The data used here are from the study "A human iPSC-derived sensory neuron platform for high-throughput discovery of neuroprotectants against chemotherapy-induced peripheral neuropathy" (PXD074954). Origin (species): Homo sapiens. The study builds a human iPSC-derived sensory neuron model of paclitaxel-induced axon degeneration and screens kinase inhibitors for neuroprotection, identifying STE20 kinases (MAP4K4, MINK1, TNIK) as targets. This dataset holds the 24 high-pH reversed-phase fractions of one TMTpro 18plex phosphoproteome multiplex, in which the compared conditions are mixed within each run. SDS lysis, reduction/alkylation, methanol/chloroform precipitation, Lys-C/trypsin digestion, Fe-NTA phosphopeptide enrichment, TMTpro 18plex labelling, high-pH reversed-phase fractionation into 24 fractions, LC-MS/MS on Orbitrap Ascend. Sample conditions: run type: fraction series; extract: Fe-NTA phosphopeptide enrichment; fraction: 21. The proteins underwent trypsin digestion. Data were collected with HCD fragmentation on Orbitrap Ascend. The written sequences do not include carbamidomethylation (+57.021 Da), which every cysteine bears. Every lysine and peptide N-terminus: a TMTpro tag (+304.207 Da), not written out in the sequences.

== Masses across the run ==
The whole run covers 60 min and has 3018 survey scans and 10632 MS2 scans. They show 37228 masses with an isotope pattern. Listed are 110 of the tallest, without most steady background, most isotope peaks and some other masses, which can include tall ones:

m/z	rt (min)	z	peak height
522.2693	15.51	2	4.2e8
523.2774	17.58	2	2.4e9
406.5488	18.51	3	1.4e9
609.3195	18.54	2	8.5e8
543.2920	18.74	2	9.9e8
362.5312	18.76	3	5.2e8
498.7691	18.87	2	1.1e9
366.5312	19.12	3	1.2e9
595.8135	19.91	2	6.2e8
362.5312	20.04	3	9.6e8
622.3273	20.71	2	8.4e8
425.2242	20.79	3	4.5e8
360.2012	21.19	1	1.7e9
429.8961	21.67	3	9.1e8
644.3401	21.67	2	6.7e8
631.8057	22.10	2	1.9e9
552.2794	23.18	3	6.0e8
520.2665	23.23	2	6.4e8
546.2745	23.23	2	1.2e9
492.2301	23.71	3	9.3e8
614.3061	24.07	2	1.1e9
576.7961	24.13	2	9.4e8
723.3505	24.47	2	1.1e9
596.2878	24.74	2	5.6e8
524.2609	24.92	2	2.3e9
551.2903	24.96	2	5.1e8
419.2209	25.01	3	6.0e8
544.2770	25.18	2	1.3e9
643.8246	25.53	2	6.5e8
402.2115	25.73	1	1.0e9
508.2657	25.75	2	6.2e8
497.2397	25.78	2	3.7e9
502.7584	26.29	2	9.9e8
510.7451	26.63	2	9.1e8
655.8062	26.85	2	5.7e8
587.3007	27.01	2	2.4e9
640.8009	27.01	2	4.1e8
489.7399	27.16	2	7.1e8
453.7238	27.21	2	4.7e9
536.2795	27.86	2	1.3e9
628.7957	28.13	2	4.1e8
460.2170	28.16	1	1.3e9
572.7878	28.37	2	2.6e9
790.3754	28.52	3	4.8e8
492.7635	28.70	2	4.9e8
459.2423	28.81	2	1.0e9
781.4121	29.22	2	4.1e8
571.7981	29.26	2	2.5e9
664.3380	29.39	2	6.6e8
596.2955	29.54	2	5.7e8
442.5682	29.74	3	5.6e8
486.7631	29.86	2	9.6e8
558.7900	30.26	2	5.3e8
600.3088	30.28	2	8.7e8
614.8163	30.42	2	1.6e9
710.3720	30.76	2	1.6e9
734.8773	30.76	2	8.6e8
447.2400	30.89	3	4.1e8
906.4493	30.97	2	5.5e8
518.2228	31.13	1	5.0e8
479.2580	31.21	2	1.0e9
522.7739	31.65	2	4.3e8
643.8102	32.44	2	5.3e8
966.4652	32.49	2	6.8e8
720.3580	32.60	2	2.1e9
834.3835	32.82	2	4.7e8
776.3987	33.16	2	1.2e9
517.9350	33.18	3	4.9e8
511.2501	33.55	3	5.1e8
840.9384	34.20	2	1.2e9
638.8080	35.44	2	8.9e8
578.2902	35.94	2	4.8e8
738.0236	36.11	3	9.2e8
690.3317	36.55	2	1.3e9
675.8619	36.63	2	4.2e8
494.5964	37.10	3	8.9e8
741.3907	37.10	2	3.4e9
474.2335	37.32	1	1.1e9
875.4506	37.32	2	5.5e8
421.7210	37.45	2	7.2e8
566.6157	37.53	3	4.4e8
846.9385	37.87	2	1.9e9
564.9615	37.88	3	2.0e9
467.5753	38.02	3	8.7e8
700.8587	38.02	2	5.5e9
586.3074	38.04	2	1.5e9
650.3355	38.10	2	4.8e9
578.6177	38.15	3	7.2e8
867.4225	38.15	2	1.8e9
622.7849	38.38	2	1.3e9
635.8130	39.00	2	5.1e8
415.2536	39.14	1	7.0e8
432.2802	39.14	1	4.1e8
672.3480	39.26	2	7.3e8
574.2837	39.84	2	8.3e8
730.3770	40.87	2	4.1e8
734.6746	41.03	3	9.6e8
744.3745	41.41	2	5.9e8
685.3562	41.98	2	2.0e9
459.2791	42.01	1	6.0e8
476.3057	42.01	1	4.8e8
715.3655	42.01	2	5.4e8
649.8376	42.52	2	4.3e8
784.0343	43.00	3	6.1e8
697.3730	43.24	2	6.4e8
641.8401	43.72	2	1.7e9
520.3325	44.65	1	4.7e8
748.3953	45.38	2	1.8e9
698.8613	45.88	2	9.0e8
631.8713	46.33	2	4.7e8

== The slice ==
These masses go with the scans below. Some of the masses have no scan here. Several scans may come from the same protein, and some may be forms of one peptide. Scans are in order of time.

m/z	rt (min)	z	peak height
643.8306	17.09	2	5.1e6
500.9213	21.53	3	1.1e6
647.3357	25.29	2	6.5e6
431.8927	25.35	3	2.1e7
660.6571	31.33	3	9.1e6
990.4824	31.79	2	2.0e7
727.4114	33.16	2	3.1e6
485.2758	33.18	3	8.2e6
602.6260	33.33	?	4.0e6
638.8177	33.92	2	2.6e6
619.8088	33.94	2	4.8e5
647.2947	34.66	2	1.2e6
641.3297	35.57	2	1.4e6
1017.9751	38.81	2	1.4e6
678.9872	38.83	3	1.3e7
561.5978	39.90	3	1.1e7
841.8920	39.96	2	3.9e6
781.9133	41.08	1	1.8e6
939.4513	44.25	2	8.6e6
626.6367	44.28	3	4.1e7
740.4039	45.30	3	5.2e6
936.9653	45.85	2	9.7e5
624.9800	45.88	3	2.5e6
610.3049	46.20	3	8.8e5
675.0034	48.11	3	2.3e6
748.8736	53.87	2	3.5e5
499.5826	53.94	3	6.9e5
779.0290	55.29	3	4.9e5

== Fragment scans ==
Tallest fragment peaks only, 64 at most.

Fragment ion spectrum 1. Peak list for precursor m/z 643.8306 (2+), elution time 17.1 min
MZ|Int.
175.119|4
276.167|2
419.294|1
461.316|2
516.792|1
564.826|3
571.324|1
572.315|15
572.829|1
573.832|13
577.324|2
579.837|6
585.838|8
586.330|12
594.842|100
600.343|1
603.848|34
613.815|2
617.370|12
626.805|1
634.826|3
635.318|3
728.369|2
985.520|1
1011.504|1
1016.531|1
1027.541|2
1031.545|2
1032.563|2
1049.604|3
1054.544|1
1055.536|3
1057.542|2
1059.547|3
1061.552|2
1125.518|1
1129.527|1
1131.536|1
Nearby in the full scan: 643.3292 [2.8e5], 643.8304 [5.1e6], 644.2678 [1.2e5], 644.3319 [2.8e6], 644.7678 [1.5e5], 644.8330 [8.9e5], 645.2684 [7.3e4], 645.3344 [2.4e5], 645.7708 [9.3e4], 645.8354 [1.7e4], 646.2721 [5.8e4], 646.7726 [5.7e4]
Labelled peaks:
y1 +R 175.12
y2 +T 276.17
y5 +PAQ 572.32
b1 +R 461.32
b6 1011.50
y7-H3PO4 728.37
b3-H3PO4 617.37
parent-H3PO4(2+) 594.84
parent-H2O(2+) 634.83
parent-NH3(2+) 635.32
Possible sequences:
- RSS(+79.97)PAQTR | 0.90
- RS(+79.97)SPAQTR | 0.10
Source protein: Isoform 4 of Uncharacterized protein C6orf136 (C6orf136, Q5SQH8-4) (or a close relative)

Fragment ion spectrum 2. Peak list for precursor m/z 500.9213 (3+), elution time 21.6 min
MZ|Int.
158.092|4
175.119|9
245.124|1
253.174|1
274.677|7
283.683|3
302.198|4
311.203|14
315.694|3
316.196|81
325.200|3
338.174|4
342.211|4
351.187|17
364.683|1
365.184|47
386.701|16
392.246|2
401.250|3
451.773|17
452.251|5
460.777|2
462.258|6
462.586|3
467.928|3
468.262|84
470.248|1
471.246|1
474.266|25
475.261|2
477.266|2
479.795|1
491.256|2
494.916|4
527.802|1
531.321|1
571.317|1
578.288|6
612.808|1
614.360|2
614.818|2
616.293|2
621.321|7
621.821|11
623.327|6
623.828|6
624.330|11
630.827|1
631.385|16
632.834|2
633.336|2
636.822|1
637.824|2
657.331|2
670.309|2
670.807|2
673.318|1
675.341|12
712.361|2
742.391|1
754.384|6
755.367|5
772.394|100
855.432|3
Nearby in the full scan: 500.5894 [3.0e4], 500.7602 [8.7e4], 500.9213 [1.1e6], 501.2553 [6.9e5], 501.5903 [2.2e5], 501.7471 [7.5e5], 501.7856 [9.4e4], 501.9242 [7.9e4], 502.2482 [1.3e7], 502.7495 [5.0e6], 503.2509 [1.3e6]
Labelled peaks:
y1 +R 175.12
y5 491.26
y6 +S 578.29
y7 +P 675.34
y7(2+) 338.17
y8 +P 772.39
y8(2+) 386.70
b1 +S 392.25
b2(2+) +R 274.68
b3(2+) +T(+79.97) 365.18
y1-NH3 158.09
y2-NH3 245.12
y7-H2O 657.33
y8-H2O 754.38
y8-NH3 755.37
y9-H3PO4 855.43
b2-NH3 531.32
b3-H3PO4 631.39
b3-H3PO4(2+) 316.20
b8-H3PO4(2+) 527.80
b9-H3PO4(2+) 571.32
parent-H3PO4(3+) 468.26
parent-H2O(3+) 494.92
Possible sequences:
- SRT(+79.97)PPSAASSR | 0.99
Source protein: NHS-like protein 1 (NHSL1, Q5SYE7)

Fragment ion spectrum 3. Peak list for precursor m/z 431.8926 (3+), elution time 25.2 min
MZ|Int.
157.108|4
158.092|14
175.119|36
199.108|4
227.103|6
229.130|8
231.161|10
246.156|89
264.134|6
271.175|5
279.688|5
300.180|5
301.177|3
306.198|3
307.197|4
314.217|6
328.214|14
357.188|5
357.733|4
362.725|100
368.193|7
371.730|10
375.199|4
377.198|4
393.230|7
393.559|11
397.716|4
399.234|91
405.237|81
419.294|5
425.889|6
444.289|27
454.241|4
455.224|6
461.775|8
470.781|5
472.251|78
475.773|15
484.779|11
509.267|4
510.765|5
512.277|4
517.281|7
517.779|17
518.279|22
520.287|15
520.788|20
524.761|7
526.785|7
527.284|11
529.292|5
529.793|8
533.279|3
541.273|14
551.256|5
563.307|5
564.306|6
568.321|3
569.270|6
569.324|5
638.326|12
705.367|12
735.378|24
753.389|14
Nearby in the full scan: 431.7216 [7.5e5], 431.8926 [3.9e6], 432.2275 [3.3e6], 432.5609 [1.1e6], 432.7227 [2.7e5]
Labelled peaks:
y1 +R 175.12
y2 +A 246.16
y3 +E 375.20
y4 +P 472.25
b1(2+) +R 231.16
b2(2+) +P 279.69
b3(2+) +P 328.21
b6(2+) +S(+79.97)PE 524.76
y1-H2O 157.11
y1-NH3 158.09
y2-NH3 229.13
y3-H2O 357.19
y4-H2O 454.24
y4-NH3 455.22
y5-H3PO4 541.27
y6-H3PO4 638.33
y7-H3PO4 735.38
y7-H3PO4(2+) 368.19
b2-NH3(2+) 271.18
b4-H3PO4(2+) 362.73
b6-H3PO4(2+) 475.77
parent-H3PO4(3+) 399.23
parent-H2O(3+) 425.89
internal-PE-CO 199.11
internal-PE 227.10
Possible sequences:
- RPPS(+79.97)PEAR | 0.99
Source protein: Metaxin-1 (MTX1, Q13505)

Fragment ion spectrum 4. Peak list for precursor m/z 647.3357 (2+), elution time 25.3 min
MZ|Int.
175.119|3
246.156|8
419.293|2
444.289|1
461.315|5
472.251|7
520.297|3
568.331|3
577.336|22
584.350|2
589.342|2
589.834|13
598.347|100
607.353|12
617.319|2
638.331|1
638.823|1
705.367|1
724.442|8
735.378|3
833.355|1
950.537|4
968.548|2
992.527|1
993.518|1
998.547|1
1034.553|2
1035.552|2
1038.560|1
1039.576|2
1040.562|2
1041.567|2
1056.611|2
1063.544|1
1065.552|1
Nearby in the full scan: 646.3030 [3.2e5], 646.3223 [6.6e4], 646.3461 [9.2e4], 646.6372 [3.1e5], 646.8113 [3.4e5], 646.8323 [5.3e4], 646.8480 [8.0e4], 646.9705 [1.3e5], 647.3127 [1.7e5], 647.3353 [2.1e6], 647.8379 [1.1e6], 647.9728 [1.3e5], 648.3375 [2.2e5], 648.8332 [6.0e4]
The same neutral mass as scan 3, in a different charge state and at about the same time. Recurring here: that scan's y1, y2 and y4.
Labelled peaks:
y1 +R 175.12
y2 +A 246.16
y4 +PE 472.25
y7 +PPS(+79.97) 833.36
b1 +R 461.32
y7-H3PO4 735.38
b4-H3PO4 724.44
b6-H3PO4 950.54
parent-H3PO4(2+) 598.35
parent-H2O(2+) 638.33
parent-NH3(2+) 638.82
Possible sequences:
- RPPS(+79.97)PEAR | 0.99
Source protein: Metaxin-1 (MTX1, Q13505)

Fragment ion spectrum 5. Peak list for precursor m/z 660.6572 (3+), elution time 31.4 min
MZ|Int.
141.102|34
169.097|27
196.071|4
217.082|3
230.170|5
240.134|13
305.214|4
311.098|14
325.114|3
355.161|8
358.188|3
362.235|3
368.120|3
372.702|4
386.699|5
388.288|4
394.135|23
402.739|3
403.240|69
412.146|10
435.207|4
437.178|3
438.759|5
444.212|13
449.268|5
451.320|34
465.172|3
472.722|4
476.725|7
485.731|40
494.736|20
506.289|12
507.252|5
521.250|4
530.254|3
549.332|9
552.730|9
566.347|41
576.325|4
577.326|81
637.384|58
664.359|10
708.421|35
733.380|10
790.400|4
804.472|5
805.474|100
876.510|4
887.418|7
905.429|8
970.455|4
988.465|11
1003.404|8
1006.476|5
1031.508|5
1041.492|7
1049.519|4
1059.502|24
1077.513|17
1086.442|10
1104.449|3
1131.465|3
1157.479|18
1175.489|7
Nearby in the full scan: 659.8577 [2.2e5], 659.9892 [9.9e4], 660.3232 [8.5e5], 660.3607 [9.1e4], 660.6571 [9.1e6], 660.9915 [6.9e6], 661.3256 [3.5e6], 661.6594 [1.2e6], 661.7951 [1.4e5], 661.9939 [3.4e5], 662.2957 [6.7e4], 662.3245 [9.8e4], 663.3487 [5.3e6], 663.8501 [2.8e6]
Labelled peaks:
y1 +K 451.32
y2 +D 566.35
y3 +A 637.38
y4 +A 708.42
y5 +P 805.47
y5(2+) 403.24
y6 +A 876.51
y6(2+) 438.76
b1 +G 362.24
b2 +S 449.27
b3 +G 506.29
b4 +A 577.33
b5 +S 664.36
b8 +S(+79.97)GD 1003.40
b9 +T 1104.45
b10 +A 1175.49
b6-H3PO4 733.38
b7-H3PO4 790.40
b8-H3PO4 905.43
b9-H3PO4 1006.48
b9-H2O 1086.44
b10-H3PO4 1077.51
b10-H2O 1157.48
a4 549.33
internal-AP-CO 141.10
internal-AP 169.10
internal-DT 217.08
internal-APA 240.13
internal-PAAD 355.16
whole tag 305.21
Possible sequences:
- GSGASS(+79.97)GDTAPAADK | 0.98
Source protein: Alpha-1,2-mannosyltransferase ALG9 (ALG9, Q9H6U8)

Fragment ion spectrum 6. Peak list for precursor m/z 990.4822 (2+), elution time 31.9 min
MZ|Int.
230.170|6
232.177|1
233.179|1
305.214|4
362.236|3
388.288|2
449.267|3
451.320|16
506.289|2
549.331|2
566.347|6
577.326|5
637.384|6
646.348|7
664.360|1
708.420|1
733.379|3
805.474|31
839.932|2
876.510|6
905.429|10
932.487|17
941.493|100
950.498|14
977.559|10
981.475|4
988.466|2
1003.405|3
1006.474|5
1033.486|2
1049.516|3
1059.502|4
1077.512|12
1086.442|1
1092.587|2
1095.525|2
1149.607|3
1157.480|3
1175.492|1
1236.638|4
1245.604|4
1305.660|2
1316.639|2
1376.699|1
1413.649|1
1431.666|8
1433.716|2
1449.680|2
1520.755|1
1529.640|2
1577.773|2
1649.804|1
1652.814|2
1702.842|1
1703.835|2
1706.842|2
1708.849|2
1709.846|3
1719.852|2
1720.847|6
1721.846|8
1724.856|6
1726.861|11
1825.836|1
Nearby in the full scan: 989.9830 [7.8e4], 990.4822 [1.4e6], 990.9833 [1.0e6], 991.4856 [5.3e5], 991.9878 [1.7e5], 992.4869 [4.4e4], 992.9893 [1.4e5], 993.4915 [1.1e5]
Same neutral mass as scan 5, at another charge. A modification may sit on another residue here, which would move the fragments between the two sites. Recurring here: that scan's b8, b10, y1, y2, y3, y4, y5 and y6.
Labelled peaks:
y1 +K 451.32
y2 +D 566.35
y3 +A 637.38
y4 +A 708.42
y5 +P 805.47
y6 +A 876.51
y7 +T 977.56
y8 +D 1092.59
y9 +G 1149.61
y10 +S 1236.64
b1 +G 362.24
b2 +S 449.27
b3 +G 506.29
b4 +A 577.33
b8 1003.41
b10 +TA 1175.49
b14 1529.64
y11-H3PO4 1305.66
y12-H3PO4 1376.70
y13-H3PO4 1433.72
y14-H3PO4 1520.76
b5-H3PO4 646.35
b6-H3PO4 733.38
b8-H3PO4 905.43
b9-H3PO4 1006.47
b9-H2O 1086.44
b10-H3PO4 1077.51
b10-H2O 1157.48
b12-H3PO4 1245.60
b13-H3PO4 1316.64
b14-H3PO4 1431.67
a4 549.33
parent-H3PO4(2+) 941.49
parent-H2O(2+) 981.48
whole tag 305.21
Possible sequences:
- GSGAS(+79.97)SGDTAPAADK | 0.60
- GSGASS(+79.97)GDTAPAADK | 0.35
Source protein: Alpha-1,2-mannosyltransferase ALG9 (ALG9, Q9H6U8)

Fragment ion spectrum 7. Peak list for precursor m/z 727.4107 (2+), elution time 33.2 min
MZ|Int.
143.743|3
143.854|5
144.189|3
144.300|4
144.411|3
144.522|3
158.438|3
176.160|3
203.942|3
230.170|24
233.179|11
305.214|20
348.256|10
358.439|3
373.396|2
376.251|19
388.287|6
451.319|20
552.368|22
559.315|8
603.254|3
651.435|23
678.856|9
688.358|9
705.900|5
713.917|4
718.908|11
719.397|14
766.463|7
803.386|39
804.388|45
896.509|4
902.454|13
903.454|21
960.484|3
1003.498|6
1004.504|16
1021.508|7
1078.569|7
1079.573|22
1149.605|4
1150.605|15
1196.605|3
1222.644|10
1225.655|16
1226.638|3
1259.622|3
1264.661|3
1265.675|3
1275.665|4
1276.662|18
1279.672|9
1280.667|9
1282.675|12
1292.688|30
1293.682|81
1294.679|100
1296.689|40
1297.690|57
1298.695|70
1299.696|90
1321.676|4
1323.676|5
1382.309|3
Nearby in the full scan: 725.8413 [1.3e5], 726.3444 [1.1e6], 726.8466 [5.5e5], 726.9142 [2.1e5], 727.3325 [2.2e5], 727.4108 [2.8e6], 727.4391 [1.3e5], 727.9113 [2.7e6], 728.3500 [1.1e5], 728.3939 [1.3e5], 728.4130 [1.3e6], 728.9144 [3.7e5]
Labelled peaks:
y1 +K 451.32
y2 +T 552.37
y3 +V 651.44
y4 +D 766.46
y7 +S(-18.01)NE 1078.57
b1 +A 376.25
b3 +S(-18.01)N 559.32
b4 +E 688.36
b5 +D 803.39
b6 +V 902.45
b7 +T 1003.50
a1 348.26
whole tag 305.21
Possible sequences:
- AS(-18.01)NEDVTK | 0.85
Source protein: PC4 and SFRS1-interacting protein (PSIP1, O75475)

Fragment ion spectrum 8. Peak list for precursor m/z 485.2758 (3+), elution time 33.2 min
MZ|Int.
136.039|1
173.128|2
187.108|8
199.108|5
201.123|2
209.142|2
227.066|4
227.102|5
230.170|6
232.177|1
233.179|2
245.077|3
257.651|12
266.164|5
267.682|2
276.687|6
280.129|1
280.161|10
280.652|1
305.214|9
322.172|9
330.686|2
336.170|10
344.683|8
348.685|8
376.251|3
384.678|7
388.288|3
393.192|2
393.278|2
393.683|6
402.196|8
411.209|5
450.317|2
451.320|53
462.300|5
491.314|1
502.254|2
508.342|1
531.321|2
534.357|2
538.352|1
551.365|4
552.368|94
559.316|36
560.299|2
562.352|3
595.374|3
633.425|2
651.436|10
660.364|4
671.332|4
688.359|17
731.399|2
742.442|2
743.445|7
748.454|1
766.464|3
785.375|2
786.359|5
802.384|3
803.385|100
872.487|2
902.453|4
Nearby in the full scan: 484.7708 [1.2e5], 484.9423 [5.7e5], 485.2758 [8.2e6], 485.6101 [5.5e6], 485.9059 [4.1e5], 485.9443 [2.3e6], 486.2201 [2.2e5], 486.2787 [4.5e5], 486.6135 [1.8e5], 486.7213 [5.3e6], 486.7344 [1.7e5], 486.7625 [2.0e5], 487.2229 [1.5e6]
The same neutral mass as scan 7, at another charge and at about the same time. Shared peaks include scan 7's b3, b4, b5, b6, y1, y2, y3 and y4.
Labelled peaks:
y1 +K 451.32
y2 +T 552.37
y2(2+) 276.69
y3 +V 651.44
y4 +D 766.46
b1 +A 376.25
b3 +S(-18.01)N 559.32
b4 +E 688.36
b5 +D 803.39
b6 +V 902.45
y2-H2O 534.36
y2-H2O(2+) 267.68
y3-H2O 633.43
y4-H2O 748.45
b4-NH3 671.33
b5-H2O 785.38
b5-NH3 786.36
a3 531.32
a4 660.36
internal-VT-CO 173.13
internal-VT 201.12
internal-ED-H2O 227.07
internal-ED 245.08
whole tag 305.21
Possible sequences:
- AS(-18.01)NEDVTK | 0.85
Source protein: PC4 and SFRS1-interacting protein (PSIP1, O75475)

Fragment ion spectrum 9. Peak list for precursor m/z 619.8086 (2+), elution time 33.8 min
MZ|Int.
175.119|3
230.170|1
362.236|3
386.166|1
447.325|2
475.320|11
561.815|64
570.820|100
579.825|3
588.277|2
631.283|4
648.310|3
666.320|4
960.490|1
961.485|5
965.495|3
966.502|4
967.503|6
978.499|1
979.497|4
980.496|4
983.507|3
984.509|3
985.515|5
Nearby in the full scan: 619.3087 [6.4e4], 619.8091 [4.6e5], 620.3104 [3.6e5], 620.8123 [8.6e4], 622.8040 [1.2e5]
Labelled peaks:
y1 +R 175.12
b1 +G 362.24
b2 +I 475.32
y6-H3PO4 666.32
a2 447.33
parent-H3PO4(2+) 570.82
Possible sequences:
- GIYTASS(+79.97)R | 0.10
- GIYT(+79.97)ASSR | 0.10
- GIYTAS(+79.97)SR | 0.10
Source protein: RING finger protein 39 (RNF39, Q9H2S5), if the peptide is right

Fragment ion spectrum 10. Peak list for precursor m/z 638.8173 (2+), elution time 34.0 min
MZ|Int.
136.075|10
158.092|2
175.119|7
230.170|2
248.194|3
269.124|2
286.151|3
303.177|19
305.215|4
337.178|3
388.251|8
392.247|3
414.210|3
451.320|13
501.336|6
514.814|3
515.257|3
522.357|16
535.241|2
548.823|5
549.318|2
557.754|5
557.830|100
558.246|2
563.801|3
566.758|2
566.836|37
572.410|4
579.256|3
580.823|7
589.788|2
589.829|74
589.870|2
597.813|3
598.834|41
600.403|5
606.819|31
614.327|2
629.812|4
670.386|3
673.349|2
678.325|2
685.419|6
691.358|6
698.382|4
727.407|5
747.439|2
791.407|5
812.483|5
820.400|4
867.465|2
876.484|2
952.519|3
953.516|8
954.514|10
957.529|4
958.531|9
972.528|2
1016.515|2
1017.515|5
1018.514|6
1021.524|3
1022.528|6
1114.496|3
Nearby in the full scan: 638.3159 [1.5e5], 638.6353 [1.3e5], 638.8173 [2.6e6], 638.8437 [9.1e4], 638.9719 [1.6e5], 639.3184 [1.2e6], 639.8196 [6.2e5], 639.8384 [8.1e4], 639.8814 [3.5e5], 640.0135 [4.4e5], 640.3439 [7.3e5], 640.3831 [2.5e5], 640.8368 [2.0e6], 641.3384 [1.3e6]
Labelled peaks:
y1 +R 175.12
y2 +Q 303.18
y4 +M(+15.99)E 579.26
y5 +V 678.33
y6 +L 791.41
b3 +T(+79.97)LV 698.38
y1-NH3 158.09
y2-NH3 286.15
y3-H2O 414.21
y4-CH4SO 515.26
y5-CH4SO 614.33
y6-CH4SO 727.41
b2-H3PO4 501.34
b3-H3PO4 600.40
b4-H3PO4 747.44
b5-H3PO4 876.48
a3 670.39
parent-H3PO4(2+) 589.83
parent-CH4SO(2+) 606.82
parent-H2O(2+) 629.81
whole tag 305.22
Possible sequences:
- T(+79.97)LVM(+15.99)EQR | 0.99
Source protein: Solute carrier family 12 member 5 (SLC12A5, Q9H2X9)

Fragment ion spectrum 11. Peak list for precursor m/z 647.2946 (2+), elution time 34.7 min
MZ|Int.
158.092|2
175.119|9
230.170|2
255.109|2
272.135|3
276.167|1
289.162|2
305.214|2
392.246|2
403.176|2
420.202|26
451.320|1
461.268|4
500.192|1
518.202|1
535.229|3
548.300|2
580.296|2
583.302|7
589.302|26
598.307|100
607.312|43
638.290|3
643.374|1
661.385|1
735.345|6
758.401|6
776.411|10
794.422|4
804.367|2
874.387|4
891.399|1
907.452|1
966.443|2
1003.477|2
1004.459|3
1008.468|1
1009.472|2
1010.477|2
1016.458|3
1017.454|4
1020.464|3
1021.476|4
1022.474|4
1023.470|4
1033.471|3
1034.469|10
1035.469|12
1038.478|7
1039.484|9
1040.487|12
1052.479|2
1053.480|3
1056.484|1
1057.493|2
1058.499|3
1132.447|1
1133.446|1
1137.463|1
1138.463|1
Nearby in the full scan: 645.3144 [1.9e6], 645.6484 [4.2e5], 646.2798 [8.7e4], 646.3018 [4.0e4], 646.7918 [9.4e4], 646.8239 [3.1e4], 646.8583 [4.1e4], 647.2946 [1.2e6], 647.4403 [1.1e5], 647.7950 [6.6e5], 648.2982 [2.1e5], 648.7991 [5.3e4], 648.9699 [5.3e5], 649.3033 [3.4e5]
Labelled peaks:
y1 +R 175.12
y2 +N 289.16
y3 +M 420.20
y4 +D 535.23
y6 +SL 735.35
b1 +S 392.25
b5 874.39
y1-NH3 158.09
y2-NH3 272.14
y3-NH3 403.18
y4-NH3 518.20
y7-H3PO4 804.37
b2-H3PO4 461.27
b3-H3PO4 548.30
b4-H3PO4 661.39
b5-H3PO4 776.41
b6-H3PO4 907.45
parent-H3PO4(2+) 598.31
parent-H2O(2+) 638.29
whole tag 305.21
Possible sequences:
- SS(+79.97)SLDMNR | 0.98
Source protein: RalBP1-associated Eps domain-containing protein 1 (REPS1, Q96D71)

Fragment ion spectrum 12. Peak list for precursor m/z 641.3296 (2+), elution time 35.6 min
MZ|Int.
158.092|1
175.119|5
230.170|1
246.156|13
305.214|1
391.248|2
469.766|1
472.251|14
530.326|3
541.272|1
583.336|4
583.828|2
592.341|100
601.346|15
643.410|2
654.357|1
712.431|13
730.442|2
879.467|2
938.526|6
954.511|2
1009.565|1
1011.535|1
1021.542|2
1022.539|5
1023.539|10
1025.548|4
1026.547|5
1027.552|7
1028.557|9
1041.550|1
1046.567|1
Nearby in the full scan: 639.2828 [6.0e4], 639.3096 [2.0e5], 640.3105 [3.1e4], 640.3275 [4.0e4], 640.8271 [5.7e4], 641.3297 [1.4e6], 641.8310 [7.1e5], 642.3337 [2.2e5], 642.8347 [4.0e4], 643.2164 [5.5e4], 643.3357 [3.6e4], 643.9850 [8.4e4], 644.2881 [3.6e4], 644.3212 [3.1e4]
Labelled peaks:
y1 +R 175.12
b2 +QP 530.33
b3 +L 643.41
y1-NH3 158.09
y5-H3PO4 541.27
y6-H3PO4 654.36
b7-H3PO4 1009.57
parent-H3PO4(2+) 592.34
whole tag 305.21
Possible sequences:
- QPLT(+79.97)EGPR | 0.40
Source protein: TP53-target gene 5 protein (TP53TG5, Q9Y2B4), if the peptide is right

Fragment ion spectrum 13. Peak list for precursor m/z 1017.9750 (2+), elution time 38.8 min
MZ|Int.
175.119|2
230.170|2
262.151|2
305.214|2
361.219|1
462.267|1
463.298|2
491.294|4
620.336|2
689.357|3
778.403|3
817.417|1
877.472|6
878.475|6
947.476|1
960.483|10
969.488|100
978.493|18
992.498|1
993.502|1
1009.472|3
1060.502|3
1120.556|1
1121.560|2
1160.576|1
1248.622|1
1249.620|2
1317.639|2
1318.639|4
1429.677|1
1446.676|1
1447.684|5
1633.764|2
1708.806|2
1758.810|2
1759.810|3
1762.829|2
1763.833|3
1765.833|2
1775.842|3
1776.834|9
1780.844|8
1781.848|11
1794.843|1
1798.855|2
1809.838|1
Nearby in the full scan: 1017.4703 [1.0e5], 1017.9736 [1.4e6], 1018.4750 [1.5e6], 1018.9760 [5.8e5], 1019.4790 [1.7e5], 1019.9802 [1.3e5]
Labelled peaks:
y1 +R 175.12
y2 +S 262.15
y3 +V 361.22
y4 +T 462.27
y7 +SQT 778.40
y8 +V 877.47
y9 +D 992.50
y10 +Q 1120.56
y11 +Q 1248.62
b1 +W 491.29
b2 +E 620.34
y12-H3PO4 1317.64
y13-H3PO4 1446.68
b3-H3PO4 689.36
b4-H3PO4 817.42
b6-H3PO4 1060.50
a1 463.30
whole tag 305.21
y8 M+1 878.48
Possible sequences:
- WES(+79.97)QQDVSQTTVSR | 0.99
Source protein: Kinesin-like protein KIF13B (KIF13B, Q9NQT8)

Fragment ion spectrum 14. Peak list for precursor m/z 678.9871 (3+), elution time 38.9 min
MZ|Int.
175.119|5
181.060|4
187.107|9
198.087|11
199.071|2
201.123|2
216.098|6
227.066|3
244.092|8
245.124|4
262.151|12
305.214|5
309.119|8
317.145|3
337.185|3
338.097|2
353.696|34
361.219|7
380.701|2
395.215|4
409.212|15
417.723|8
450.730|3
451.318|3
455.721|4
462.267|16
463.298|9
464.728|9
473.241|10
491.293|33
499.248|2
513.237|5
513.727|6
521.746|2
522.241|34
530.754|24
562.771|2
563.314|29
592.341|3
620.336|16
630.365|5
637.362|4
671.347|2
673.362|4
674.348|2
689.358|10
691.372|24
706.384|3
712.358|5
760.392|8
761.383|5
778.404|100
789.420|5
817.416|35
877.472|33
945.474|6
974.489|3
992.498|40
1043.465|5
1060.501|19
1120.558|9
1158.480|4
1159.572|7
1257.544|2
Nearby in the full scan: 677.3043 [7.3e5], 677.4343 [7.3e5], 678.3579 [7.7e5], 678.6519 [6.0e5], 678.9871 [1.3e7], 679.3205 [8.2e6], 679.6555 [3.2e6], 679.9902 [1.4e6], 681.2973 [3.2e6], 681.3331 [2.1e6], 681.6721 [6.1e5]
Same neutral mass as scan 13, in a different charge state and at about the same time. Shared peaks include that scan's y1, y2, y3, y4, y7, y8, y9 and y10.
Labelled peaks:
y1 +R 175.12
y2 +S 262.15
y3 +V 361.22
y4 +T 462.27
y5 +T 563.31
y6 +Q 691.37
y7 +S 778.40
y8 +V 877.47
y9 +D 992.50
y10 +Q 1120.56
b1 +W 491.29
b2 +E 620.34
b6 1158.48
b7 +V 1257.54
y2-NH3 245.12
y6-H2O 673.36
y6-NH3 674.35
y6-H2O(2+) 337.19
y7-H2O 760.39
y7-NH3 761.38
y7-H2O(2+) 380.70
y9-H2O 974.49
b3-H3PO4 689.36
b4-H3PO4 817.42
b5-H3PO4 945.47
b6-H3PO4 1060.50
b7-H3PO4 1159.57
a1 463.30
a2 592.34
internal-VS 187.11
internal-SQ-H2O 198.09
internal-TV 201.12
internal-SQ 216.10
internal-QD 244.09
internal-SQT 317.15
whole tag 305.21
Possible sequences:
- WES(+79.97)QQDVSQTTVSR | 0.99
Source protein: Kinesin-like protein KIF13B (KIF13B, Q9NQT8)

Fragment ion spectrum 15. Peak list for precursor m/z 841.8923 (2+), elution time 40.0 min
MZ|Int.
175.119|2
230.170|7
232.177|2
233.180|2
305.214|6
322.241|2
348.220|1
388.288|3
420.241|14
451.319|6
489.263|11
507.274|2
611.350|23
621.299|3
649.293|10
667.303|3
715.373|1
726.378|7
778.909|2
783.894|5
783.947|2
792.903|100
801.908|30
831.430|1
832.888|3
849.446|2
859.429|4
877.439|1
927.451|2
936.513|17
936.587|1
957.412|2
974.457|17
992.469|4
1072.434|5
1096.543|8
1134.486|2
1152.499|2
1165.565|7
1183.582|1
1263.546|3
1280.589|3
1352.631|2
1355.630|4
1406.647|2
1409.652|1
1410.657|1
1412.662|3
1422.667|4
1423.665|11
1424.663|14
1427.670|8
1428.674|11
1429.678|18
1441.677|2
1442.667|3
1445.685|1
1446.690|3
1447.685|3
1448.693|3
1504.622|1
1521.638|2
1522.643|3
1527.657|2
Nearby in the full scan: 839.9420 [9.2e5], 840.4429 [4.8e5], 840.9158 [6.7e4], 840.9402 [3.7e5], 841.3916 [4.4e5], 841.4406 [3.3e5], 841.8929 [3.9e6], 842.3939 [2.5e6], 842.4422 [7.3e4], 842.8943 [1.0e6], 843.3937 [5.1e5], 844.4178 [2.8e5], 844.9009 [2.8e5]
Labelled peaks:
y1 +K 451.32
y2 +C 611.35
y3 +D 726.38
y5 +PL 936.51
y6 +C 1096.54
y7 +S(+79.97) 1263.55
b1 +D 420.24
b5 957.41
b6 +D 1072.43
y7-H3PO4 1165.57
b2-H3PO4 489.26
b3-H3PO4 649.29
b5-H3PO4 859.43
b6-H3PO4 974.46
b7-H3PO4 1134.49
parent-H3PO4(2+) 792.90
parent-H2O(2+) 832.89
whole tag 305.21
Possible sequences:
- DS(+79.97)CPLDCK | 0.99
Source protein: Serine/arginine-rich splicing factor 3 (SRSF3, P84103)

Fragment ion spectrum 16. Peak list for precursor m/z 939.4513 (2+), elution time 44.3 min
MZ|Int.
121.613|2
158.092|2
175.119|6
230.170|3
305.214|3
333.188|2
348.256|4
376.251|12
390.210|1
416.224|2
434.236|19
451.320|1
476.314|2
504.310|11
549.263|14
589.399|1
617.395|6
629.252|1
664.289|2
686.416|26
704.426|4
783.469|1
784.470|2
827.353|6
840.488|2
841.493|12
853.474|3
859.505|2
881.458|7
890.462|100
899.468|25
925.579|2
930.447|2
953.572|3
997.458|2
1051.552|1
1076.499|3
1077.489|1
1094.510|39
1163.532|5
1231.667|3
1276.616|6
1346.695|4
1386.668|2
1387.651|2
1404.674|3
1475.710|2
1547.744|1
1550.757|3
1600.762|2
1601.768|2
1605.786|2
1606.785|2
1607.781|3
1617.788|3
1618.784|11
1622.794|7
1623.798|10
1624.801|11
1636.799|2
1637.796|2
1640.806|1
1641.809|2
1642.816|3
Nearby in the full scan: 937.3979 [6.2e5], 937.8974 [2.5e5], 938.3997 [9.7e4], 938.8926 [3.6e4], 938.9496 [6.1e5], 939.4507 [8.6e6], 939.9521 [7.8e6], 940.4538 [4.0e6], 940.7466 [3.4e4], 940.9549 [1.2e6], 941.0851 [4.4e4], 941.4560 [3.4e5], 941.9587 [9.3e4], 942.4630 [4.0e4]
Labelled peaks:
y1 +R 175.12
y3 +SA 333.19
y4 +T 434.24
y5 +D 549.26
y6 +D 664.29
y7 +Y 827.35
y9 +GI 997.46
y10 +P 1094.51
b1 +A 376.25
b2 +Q 504.31
b3 +L 617.40
b7 1051.55
y1-NH3 158.09
y4-H2O 416.22
y10-H2O 1076.50
y10-NH3 1077.49
y11-H3PO4 1163.53
y12-H3PO4 1276.62
y13-H3PO4 1404.67
b4-H3PO4 686.42
b5-H3PO4 783.47
b6-H3PO4 840.49
b7-H3PO4 953.57
b9-H3PO4 1231.67
b10-H3PO4 1346.70
a1 348.26
a2 476.31
a3 589.40
parent-H3PO4(2+) 890.46
parent-H2O(2+) 930.45
whole tag 305.21
Possible sequences:
- AQLS(+79.97)PGIYDDTSAR | 0.99
Source protein: Nuclear receptor corepressor 1 (NCOR1, O75376)

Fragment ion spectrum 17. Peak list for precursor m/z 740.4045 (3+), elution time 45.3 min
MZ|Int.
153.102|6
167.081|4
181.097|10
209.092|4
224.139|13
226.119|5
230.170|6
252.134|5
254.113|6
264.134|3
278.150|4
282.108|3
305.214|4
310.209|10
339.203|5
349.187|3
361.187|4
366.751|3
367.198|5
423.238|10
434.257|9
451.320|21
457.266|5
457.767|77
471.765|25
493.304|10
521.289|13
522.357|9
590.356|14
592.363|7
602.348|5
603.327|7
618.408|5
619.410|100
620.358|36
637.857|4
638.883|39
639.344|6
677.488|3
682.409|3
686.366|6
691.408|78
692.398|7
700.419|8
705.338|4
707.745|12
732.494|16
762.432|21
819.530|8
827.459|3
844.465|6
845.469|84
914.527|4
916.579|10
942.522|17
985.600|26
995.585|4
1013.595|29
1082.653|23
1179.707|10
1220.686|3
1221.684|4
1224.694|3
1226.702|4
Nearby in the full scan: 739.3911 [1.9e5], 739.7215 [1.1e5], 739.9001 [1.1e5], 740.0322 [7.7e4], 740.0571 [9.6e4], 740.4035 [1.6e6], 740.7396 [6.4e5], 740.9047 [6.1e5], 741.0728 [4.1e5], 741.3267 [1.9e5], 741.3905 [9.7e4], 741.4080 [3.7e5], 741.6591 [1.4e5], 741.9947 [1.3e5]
Labelled peaks:
y1 +K 451.32
y2 +A 522.36
y3 +P 619.41
y3(2+) 310.21
y4 +I 732.49
y4(2+) 366.75
y5 +S 819.53
whole tag 305.21
Possible sequences:
- STLT(+79.97)PTQ(+0.98)RESIPAK picked at isotope +1 | 0.50
Source protein: Nuclear receptor corepressor 1 (NCOR1, O75376), if the peptide is right

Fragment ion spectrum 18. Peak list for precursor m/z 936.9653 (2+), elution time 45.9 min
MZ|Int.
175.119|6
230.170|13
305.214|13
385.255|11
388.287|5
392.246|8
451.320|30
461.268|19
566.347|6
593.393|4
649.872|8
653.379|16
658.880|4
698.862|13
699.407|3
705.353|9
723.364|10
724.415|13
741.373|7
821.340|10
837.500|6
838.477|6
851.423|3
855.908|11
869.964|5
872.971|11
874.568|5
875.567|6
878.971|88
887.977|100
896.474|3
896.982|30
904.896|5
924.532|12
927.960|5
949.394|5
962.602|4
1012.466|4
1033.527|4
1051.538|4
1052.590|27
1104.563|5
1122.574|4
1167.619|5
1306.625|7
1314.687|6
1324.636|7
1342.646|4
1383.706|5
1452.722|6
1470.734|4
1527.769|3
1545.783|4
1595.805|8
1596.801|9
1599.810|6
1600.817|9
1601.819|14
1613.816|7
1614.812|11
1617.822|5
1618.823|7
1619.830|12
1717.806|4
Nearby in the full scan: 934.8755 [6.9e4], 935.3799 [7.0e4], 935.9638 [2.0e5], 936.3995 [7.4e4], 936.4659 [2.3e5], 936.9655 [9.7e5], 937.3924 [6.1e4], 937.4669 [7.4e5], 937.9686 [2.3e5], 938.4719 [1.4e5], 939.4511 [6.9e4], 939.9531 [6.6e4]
Labelled peaks:
y1 +K 451.32
y2 +D 566.35
y3 +S 653.38
y4 +A 724.42
y5 +L 837.50
y6 +S 924.53
y8 +GA 1052.59
y9 +D 1167.62
y10 +F 1314.69
b1 +S 392.25
b4 +S(+79.97)FD 821.34
b6 +GA 949.39
y11-H3PO4 1383.71
b2-H3PO4 461.27
b4-H3PO4 723.36
b6-H3PO4 851.42
b8-H3PO4 1051.54
b9-H3PO4 1122.57
b11-H3PO4 1324.64
parent-H3PO4(2+) 887.98
parent-H2O(2+) 927.96
whole tag 305.21
Possible sequences:
- SS(+79.97)FDGASLASDK | 0.99
Source protein: GRAM domain-containing protein 2B (GRAMD2B, Q96HH9)

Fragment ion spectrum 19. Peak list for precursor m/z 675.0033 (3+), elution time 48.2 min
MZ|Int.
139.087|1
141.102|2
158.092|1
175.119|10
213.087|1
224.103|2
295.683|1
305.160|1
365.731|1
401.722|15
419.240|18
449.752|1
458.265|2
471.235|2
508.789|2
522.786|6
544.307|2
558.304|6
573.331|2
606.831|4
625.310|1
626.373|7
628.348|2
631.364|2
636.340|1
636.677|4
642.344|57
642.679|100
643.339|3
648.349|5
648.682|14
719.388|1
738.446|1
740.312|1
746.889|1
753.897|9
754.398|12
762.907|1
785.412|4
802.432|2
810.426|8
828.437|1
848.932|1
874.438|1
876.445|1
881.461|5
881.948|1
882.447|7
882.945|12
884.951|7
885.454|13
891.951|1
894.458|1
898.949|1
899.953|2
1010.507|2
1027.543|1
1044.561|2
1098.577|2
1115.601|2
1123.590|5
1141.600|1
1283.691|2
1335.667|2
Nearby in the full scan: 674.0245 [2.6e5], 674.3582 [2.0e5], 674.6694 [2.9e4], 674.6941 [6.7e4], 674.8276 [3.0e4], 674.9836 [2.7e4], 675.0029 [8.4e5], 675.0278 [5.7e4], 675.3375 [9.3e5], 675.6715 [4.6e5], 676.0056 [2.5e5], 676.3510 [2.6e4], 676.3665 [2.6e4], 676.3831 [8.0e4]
Labelled peaks:
y1 +R 175.12
y3 +PF 419.24
y6 +PGS(+79.97) 740.31
b2(2+) +ER 295.68
b4 +PD 802.43
b4(2+) 401.72
b5(2+) +L 458.27
b6 +E 1044.56
b6(2+) 522.79
b7 +A 1115.60
b7(2+) 558.30
b8(2+) +P 606.83
b9 +A 1283.69
b9(2+) 642.34
b11(2+) +PG 719.39
y1-NH3 158.09
y2-NH3 305.16
y8-H3PO4 810.43
y9-H3PO4 881.46
y10-H3PO4 1010.51
y11-H3PO4 1123.59
y13-H3PO4 1335.67
b2-NH3 573.33
b4-NH3 785.41
b5-NH3(2+) 449.75
b6-NH3 1027.54
b7-NH3 1098.58
b12-H3PO4(2+) 753.90
internal-PD 213.09
b12-H3PO4(2+) M+1 754.40
Possible sequences:
- ERPDLEAPAPGS(+79.97)PFR | 0.98
Source protein: Kinesin-like protein KIF13B (KIF13B, Q9NQT8)

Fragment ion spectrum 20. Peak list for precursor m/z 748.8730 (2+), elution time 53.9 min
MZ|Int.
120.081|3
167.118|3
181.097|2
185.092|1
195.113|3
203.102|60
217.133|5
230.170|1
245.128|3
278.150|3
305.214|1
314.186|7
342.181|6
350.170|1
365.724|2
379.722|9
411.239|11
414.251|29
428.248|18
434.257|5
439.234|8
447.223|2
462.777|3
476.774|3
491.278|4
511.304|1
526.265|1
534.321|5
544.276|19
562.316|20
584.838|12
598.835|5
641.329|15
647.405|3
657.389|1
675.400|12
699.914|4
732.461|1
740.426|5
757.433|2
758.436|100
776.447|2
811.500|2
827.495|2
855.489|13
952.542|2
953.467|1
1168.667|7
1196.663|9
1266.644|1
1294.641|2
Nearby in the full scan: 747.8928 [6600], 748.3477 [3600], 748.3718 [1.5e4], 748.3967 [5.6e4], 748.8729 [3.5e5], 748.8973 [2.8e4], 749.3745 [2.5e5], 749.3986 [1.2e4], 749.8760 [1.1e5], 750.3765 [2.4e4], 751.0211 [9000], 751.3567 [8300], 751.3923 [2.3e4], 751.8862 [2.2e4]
Labelled peaks:
y2 +PS 203.10
y3 +F 350.17
y4 +P 447.22
y5 +P 544.28
y6 +P 641.33
b1 +E 434.26
b2 +G 491.28
b3 +A 562.32
b4 +L 675.40
b6 +T(+79.97)P 953.47
b9 +PPF 1294.64
y2-H2O 185.09
y5-H2O 526.27
b4-H2O 657.39
b5-H3PO4 758.44
b6-H3PO4 855.49
b7-H3PO4 952.54
b9-H3PO4 1196.66
a3 534.32
a4 647.41
a9 1266.64
internal-PP-CO 167.12
internal-PP 195.11
internal-PF-CO 217.13
internal-PF 245.13
internal-PPF 342.18
internal-PPPF 439.23
immonium F 120.08
whole tag 305.21
Possible sequences:
- EGALT(+79.97)PPPFPS | 0.99
Source protein: Zinc finger protein 687 (ZNF687, Q8N1G0)

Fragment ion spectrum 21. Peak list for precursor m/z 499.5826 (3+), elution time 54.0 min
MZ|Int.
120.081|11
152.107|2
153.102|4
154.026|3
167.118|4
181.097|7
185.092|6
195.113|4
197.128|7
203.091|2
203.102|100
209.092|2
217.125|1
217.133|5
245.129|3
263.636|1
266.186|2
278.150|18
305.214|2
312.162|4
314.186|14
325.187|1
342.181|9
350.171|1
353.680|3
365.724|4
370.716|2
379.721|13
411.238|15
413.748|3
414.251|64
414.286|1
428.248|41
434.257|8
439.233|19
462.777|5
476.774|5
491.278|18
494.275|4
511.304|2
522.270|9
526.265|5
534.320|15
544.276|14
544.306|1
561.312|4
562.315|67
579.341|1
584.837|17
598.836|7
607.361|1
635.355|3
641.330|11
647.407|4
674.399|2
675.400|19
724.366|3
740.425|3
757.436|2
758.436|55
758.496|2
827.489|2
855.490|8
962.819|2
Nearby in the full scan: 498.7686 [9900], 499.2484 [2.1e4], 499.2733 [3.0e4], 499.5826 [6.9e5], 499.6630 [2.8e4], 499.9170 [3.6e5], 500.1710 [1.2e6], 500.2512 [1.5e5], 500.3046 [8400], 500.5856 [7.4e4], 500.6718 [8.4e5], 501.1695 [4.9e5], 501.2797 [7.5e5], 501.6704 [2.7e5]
Same neutral mass as scan 20, in a different charge state and at about the same time. The peaks in common include scan 20's b1, b2, b3, b4, y2, y3, y5 and y6.
Labelled peaks:
y2 +PS 203.10
y3 +F 350.17
y5 +PP 544.28
y6 +P 641.33
b1 +E 434.26
b2 +G 491.28
b3 +A 562.32
b4 +L 675.40
y2-H2O 185.09
y5-H2O 526.27
y7-H3PO4 724.37
b3-H2O 544.31
b5-H3PO4 758.44
b6-H3PO4 855.49
a3 534.32
a4 647.41
internal-PP-CO 167.12
internal-PP 195.11
internal-PF-CO 217.13
internal-PF 245.13
internal-PPF 342.18
internal-PPPF 439.23
immonium F 120.08
whole tag 305.21
Possible sequences:
- EGALT(+79.97)PPPFPS | 0.99
Source protein: Zinc finger protein 687 (ZNF687, Q8N1G0)

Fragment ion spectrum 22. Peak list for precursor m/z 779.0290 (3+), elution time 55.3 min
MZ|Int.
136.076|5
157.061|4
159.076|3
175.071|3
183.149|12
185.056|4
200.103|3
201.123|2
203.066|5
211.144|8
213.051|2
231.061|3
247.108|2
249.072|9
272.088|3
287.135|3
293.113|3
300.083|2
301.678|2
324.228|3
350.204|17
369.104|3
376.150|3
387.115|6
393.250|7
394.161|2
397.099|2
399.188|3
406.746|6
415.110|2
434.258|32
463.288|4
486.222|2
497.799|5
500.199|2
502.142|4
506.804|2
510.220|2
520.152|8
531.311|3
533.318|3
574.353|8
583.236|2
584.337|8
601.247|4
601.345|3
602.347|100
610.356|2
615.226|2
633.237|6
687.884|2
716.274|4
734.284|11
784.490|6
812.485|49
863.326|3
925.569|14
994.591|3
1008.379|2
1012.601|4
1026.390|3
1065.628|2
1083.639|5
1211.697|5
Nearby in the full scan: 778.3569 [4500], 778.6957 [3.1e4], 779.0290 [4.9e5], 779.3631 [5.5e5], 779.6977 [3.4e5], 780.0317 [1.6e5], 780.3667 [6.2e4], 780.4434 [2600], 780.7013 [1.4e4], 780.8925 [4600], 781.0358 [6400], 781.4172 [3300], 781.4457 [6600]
Labelled peaks:
y2 +DD 249.07
b1 +E 434.26
b2 +P 531.31
b3 +A 602.35
b5 +PL 812.49
b6 +L 925.57
b7 +S 1012.60
b8 +A 1083.64
b9 +Q 1211.70
y2-H2O 231.06
y5-H3PO4 520.15
y6-H3PO4 633.24
y7-H3PO4 734.28
y8-H3PO4 863.33
y9-H3PO4 1026.39
b3-H2O 584.34
b7-H2O 994.59
b8-H2O 1065.63
a3 574.35
a5 784.49
internal-SA 159.08
internal-DS-CO 175.07
internal-PL-CO 183.15
internal-DS-H2O 185.06
internal-AQ 200.10
internal-LS 201.12
internal-DS 203.07
internal-PL 211.14
internal-SAQ 287.14
internal-YE 293.11
internal-PLL 324.23
internal-YET-H2O 376.15
internal-YET 394.16
internal-PLLSAQ 610.36
immonium Y 136.08
Possible sequences:
- EPAPLLSAQYETLS(+79.97)DSDD | 0.55
- EPAPLLSAQYETLSDS(+79.97)DD | 0.30
Source protein: Nuclear receptor corepressor 1 (NCOR1, O75376)

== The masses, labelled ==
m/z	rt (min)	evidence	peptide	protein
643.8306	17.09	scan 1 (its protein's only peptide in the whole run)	RSS(+79.97)PAQTR (site uncertain)	C6orf136 (or a close relative) (rests on one peptide)
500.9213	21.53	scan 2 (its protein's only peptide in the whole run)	SRT(+79.97)PPSAASSR	NHSL1 (rests on one peptide)
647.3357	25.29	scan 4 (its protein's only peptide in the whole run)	RPPS(+79.97)PEAR	MTX1 (rests on one peptide)
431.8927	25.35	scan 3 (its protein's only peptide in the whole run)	RPPS(+79.97)PEAR	MTX1 (rests on one peptide)
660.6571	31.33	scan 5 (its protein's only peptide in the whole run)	GSGASS(+79.97)GDTAPAADK	ALG9 (rests on one peptide)
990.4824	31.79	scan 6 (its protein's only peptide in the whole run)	GSGAS(+79.97)SGDTAPAADK (site uncertain)	ALG9 (rests on one peptide)
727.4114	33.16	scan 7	AS(-18.01)NEDVTK	PSIP1
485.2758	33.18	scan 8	AS(-18.01)NEDVTK	PSIP1
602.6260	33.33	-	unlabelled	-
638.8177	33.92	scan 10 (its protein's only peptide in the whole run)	T(+79.97)LVM(+15.99)EQR	SLC12A5 (rests on one peptide)
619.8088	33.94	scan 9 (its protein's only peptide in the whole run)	GIYTASS(+79.97)R (only a guess)	RNF39, if the peptide is right (rests on one peptide)
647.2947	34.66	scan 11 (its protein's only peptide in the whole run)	SS(+79.97)SLDMNR	REPS1 (rests on one peptide)
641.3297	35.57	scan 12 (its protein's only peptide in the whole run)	QPLT(+79.97)EGPR (only a guess)	TP53TG5, if the peptide is right (rests on one peptide)
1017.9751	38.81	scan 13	WES(+79.97)QQDVSQTTVSR	KIF13B
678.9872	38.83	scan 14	WES(+79.97)QQDVSQTTVSR	KIF13B
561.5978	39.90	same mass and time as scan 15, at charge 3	DS(+79.97)CPLDCK	SRSF3
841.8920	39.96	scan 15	DS(+79.97)CPLDCK	SRSF3
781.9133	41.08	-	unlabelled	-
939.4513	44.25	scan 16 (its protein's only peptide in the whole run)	AQLS(+79.97)PGIYDDTSAR	NCOR1 (rests on one peptide)
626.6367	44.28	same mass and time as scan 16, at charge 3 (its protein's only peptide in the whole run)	AQLS(+79.97)PGIYDDTSAR	NCOR1 (rests on one peptide)
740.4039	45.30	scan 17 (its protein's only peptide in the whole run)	STLT(+79.97)PTQ(+0.98)RESIPAK picked at isotope +1 (only a guess)	NCOR1, if the peptide is right (rests on one peptide)
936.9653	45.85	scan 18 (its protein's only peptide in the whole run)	SS(+79.97)FDGASLASDK	GRAMD2B (rests on one peptide)
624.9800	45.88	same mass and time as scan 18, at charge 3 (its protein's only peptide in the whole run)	SS(+79.97)FDGASLASDK	GRAMD2B (rests on one peptide)
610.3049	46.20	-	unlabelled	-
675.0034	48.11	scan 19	ERPDLEAPAPGS(+79.97)PFR	KIF13B
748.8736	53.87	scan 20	EGALT(+79.97)PPPFPS	ZNF687
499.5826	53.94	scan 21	EGALT(+79.97)PPPFPS	ZNF687
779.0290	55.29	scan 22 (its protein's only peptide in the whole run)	EPAPLLSAQYETLS(+79.97)DSDD (site uncertain)	NCOR1 (rests on one peptide)

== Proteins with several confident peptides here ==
- Scans 13, 14 and 19: 2 peptides of Kinesin-like protein KIF13B (KIF13B, Q9NQT8). These scans cover residues 1408-1421 and 1633-1647 of its 1826 residues.
- Scans 16 and 22: 2 peptides of Nuclear receptor corepressor 1 (NCOR1, O75376). These scans cover residues 1469-1482 and 2423-2440 of its 2440 residues. Scan 17 may belong here too.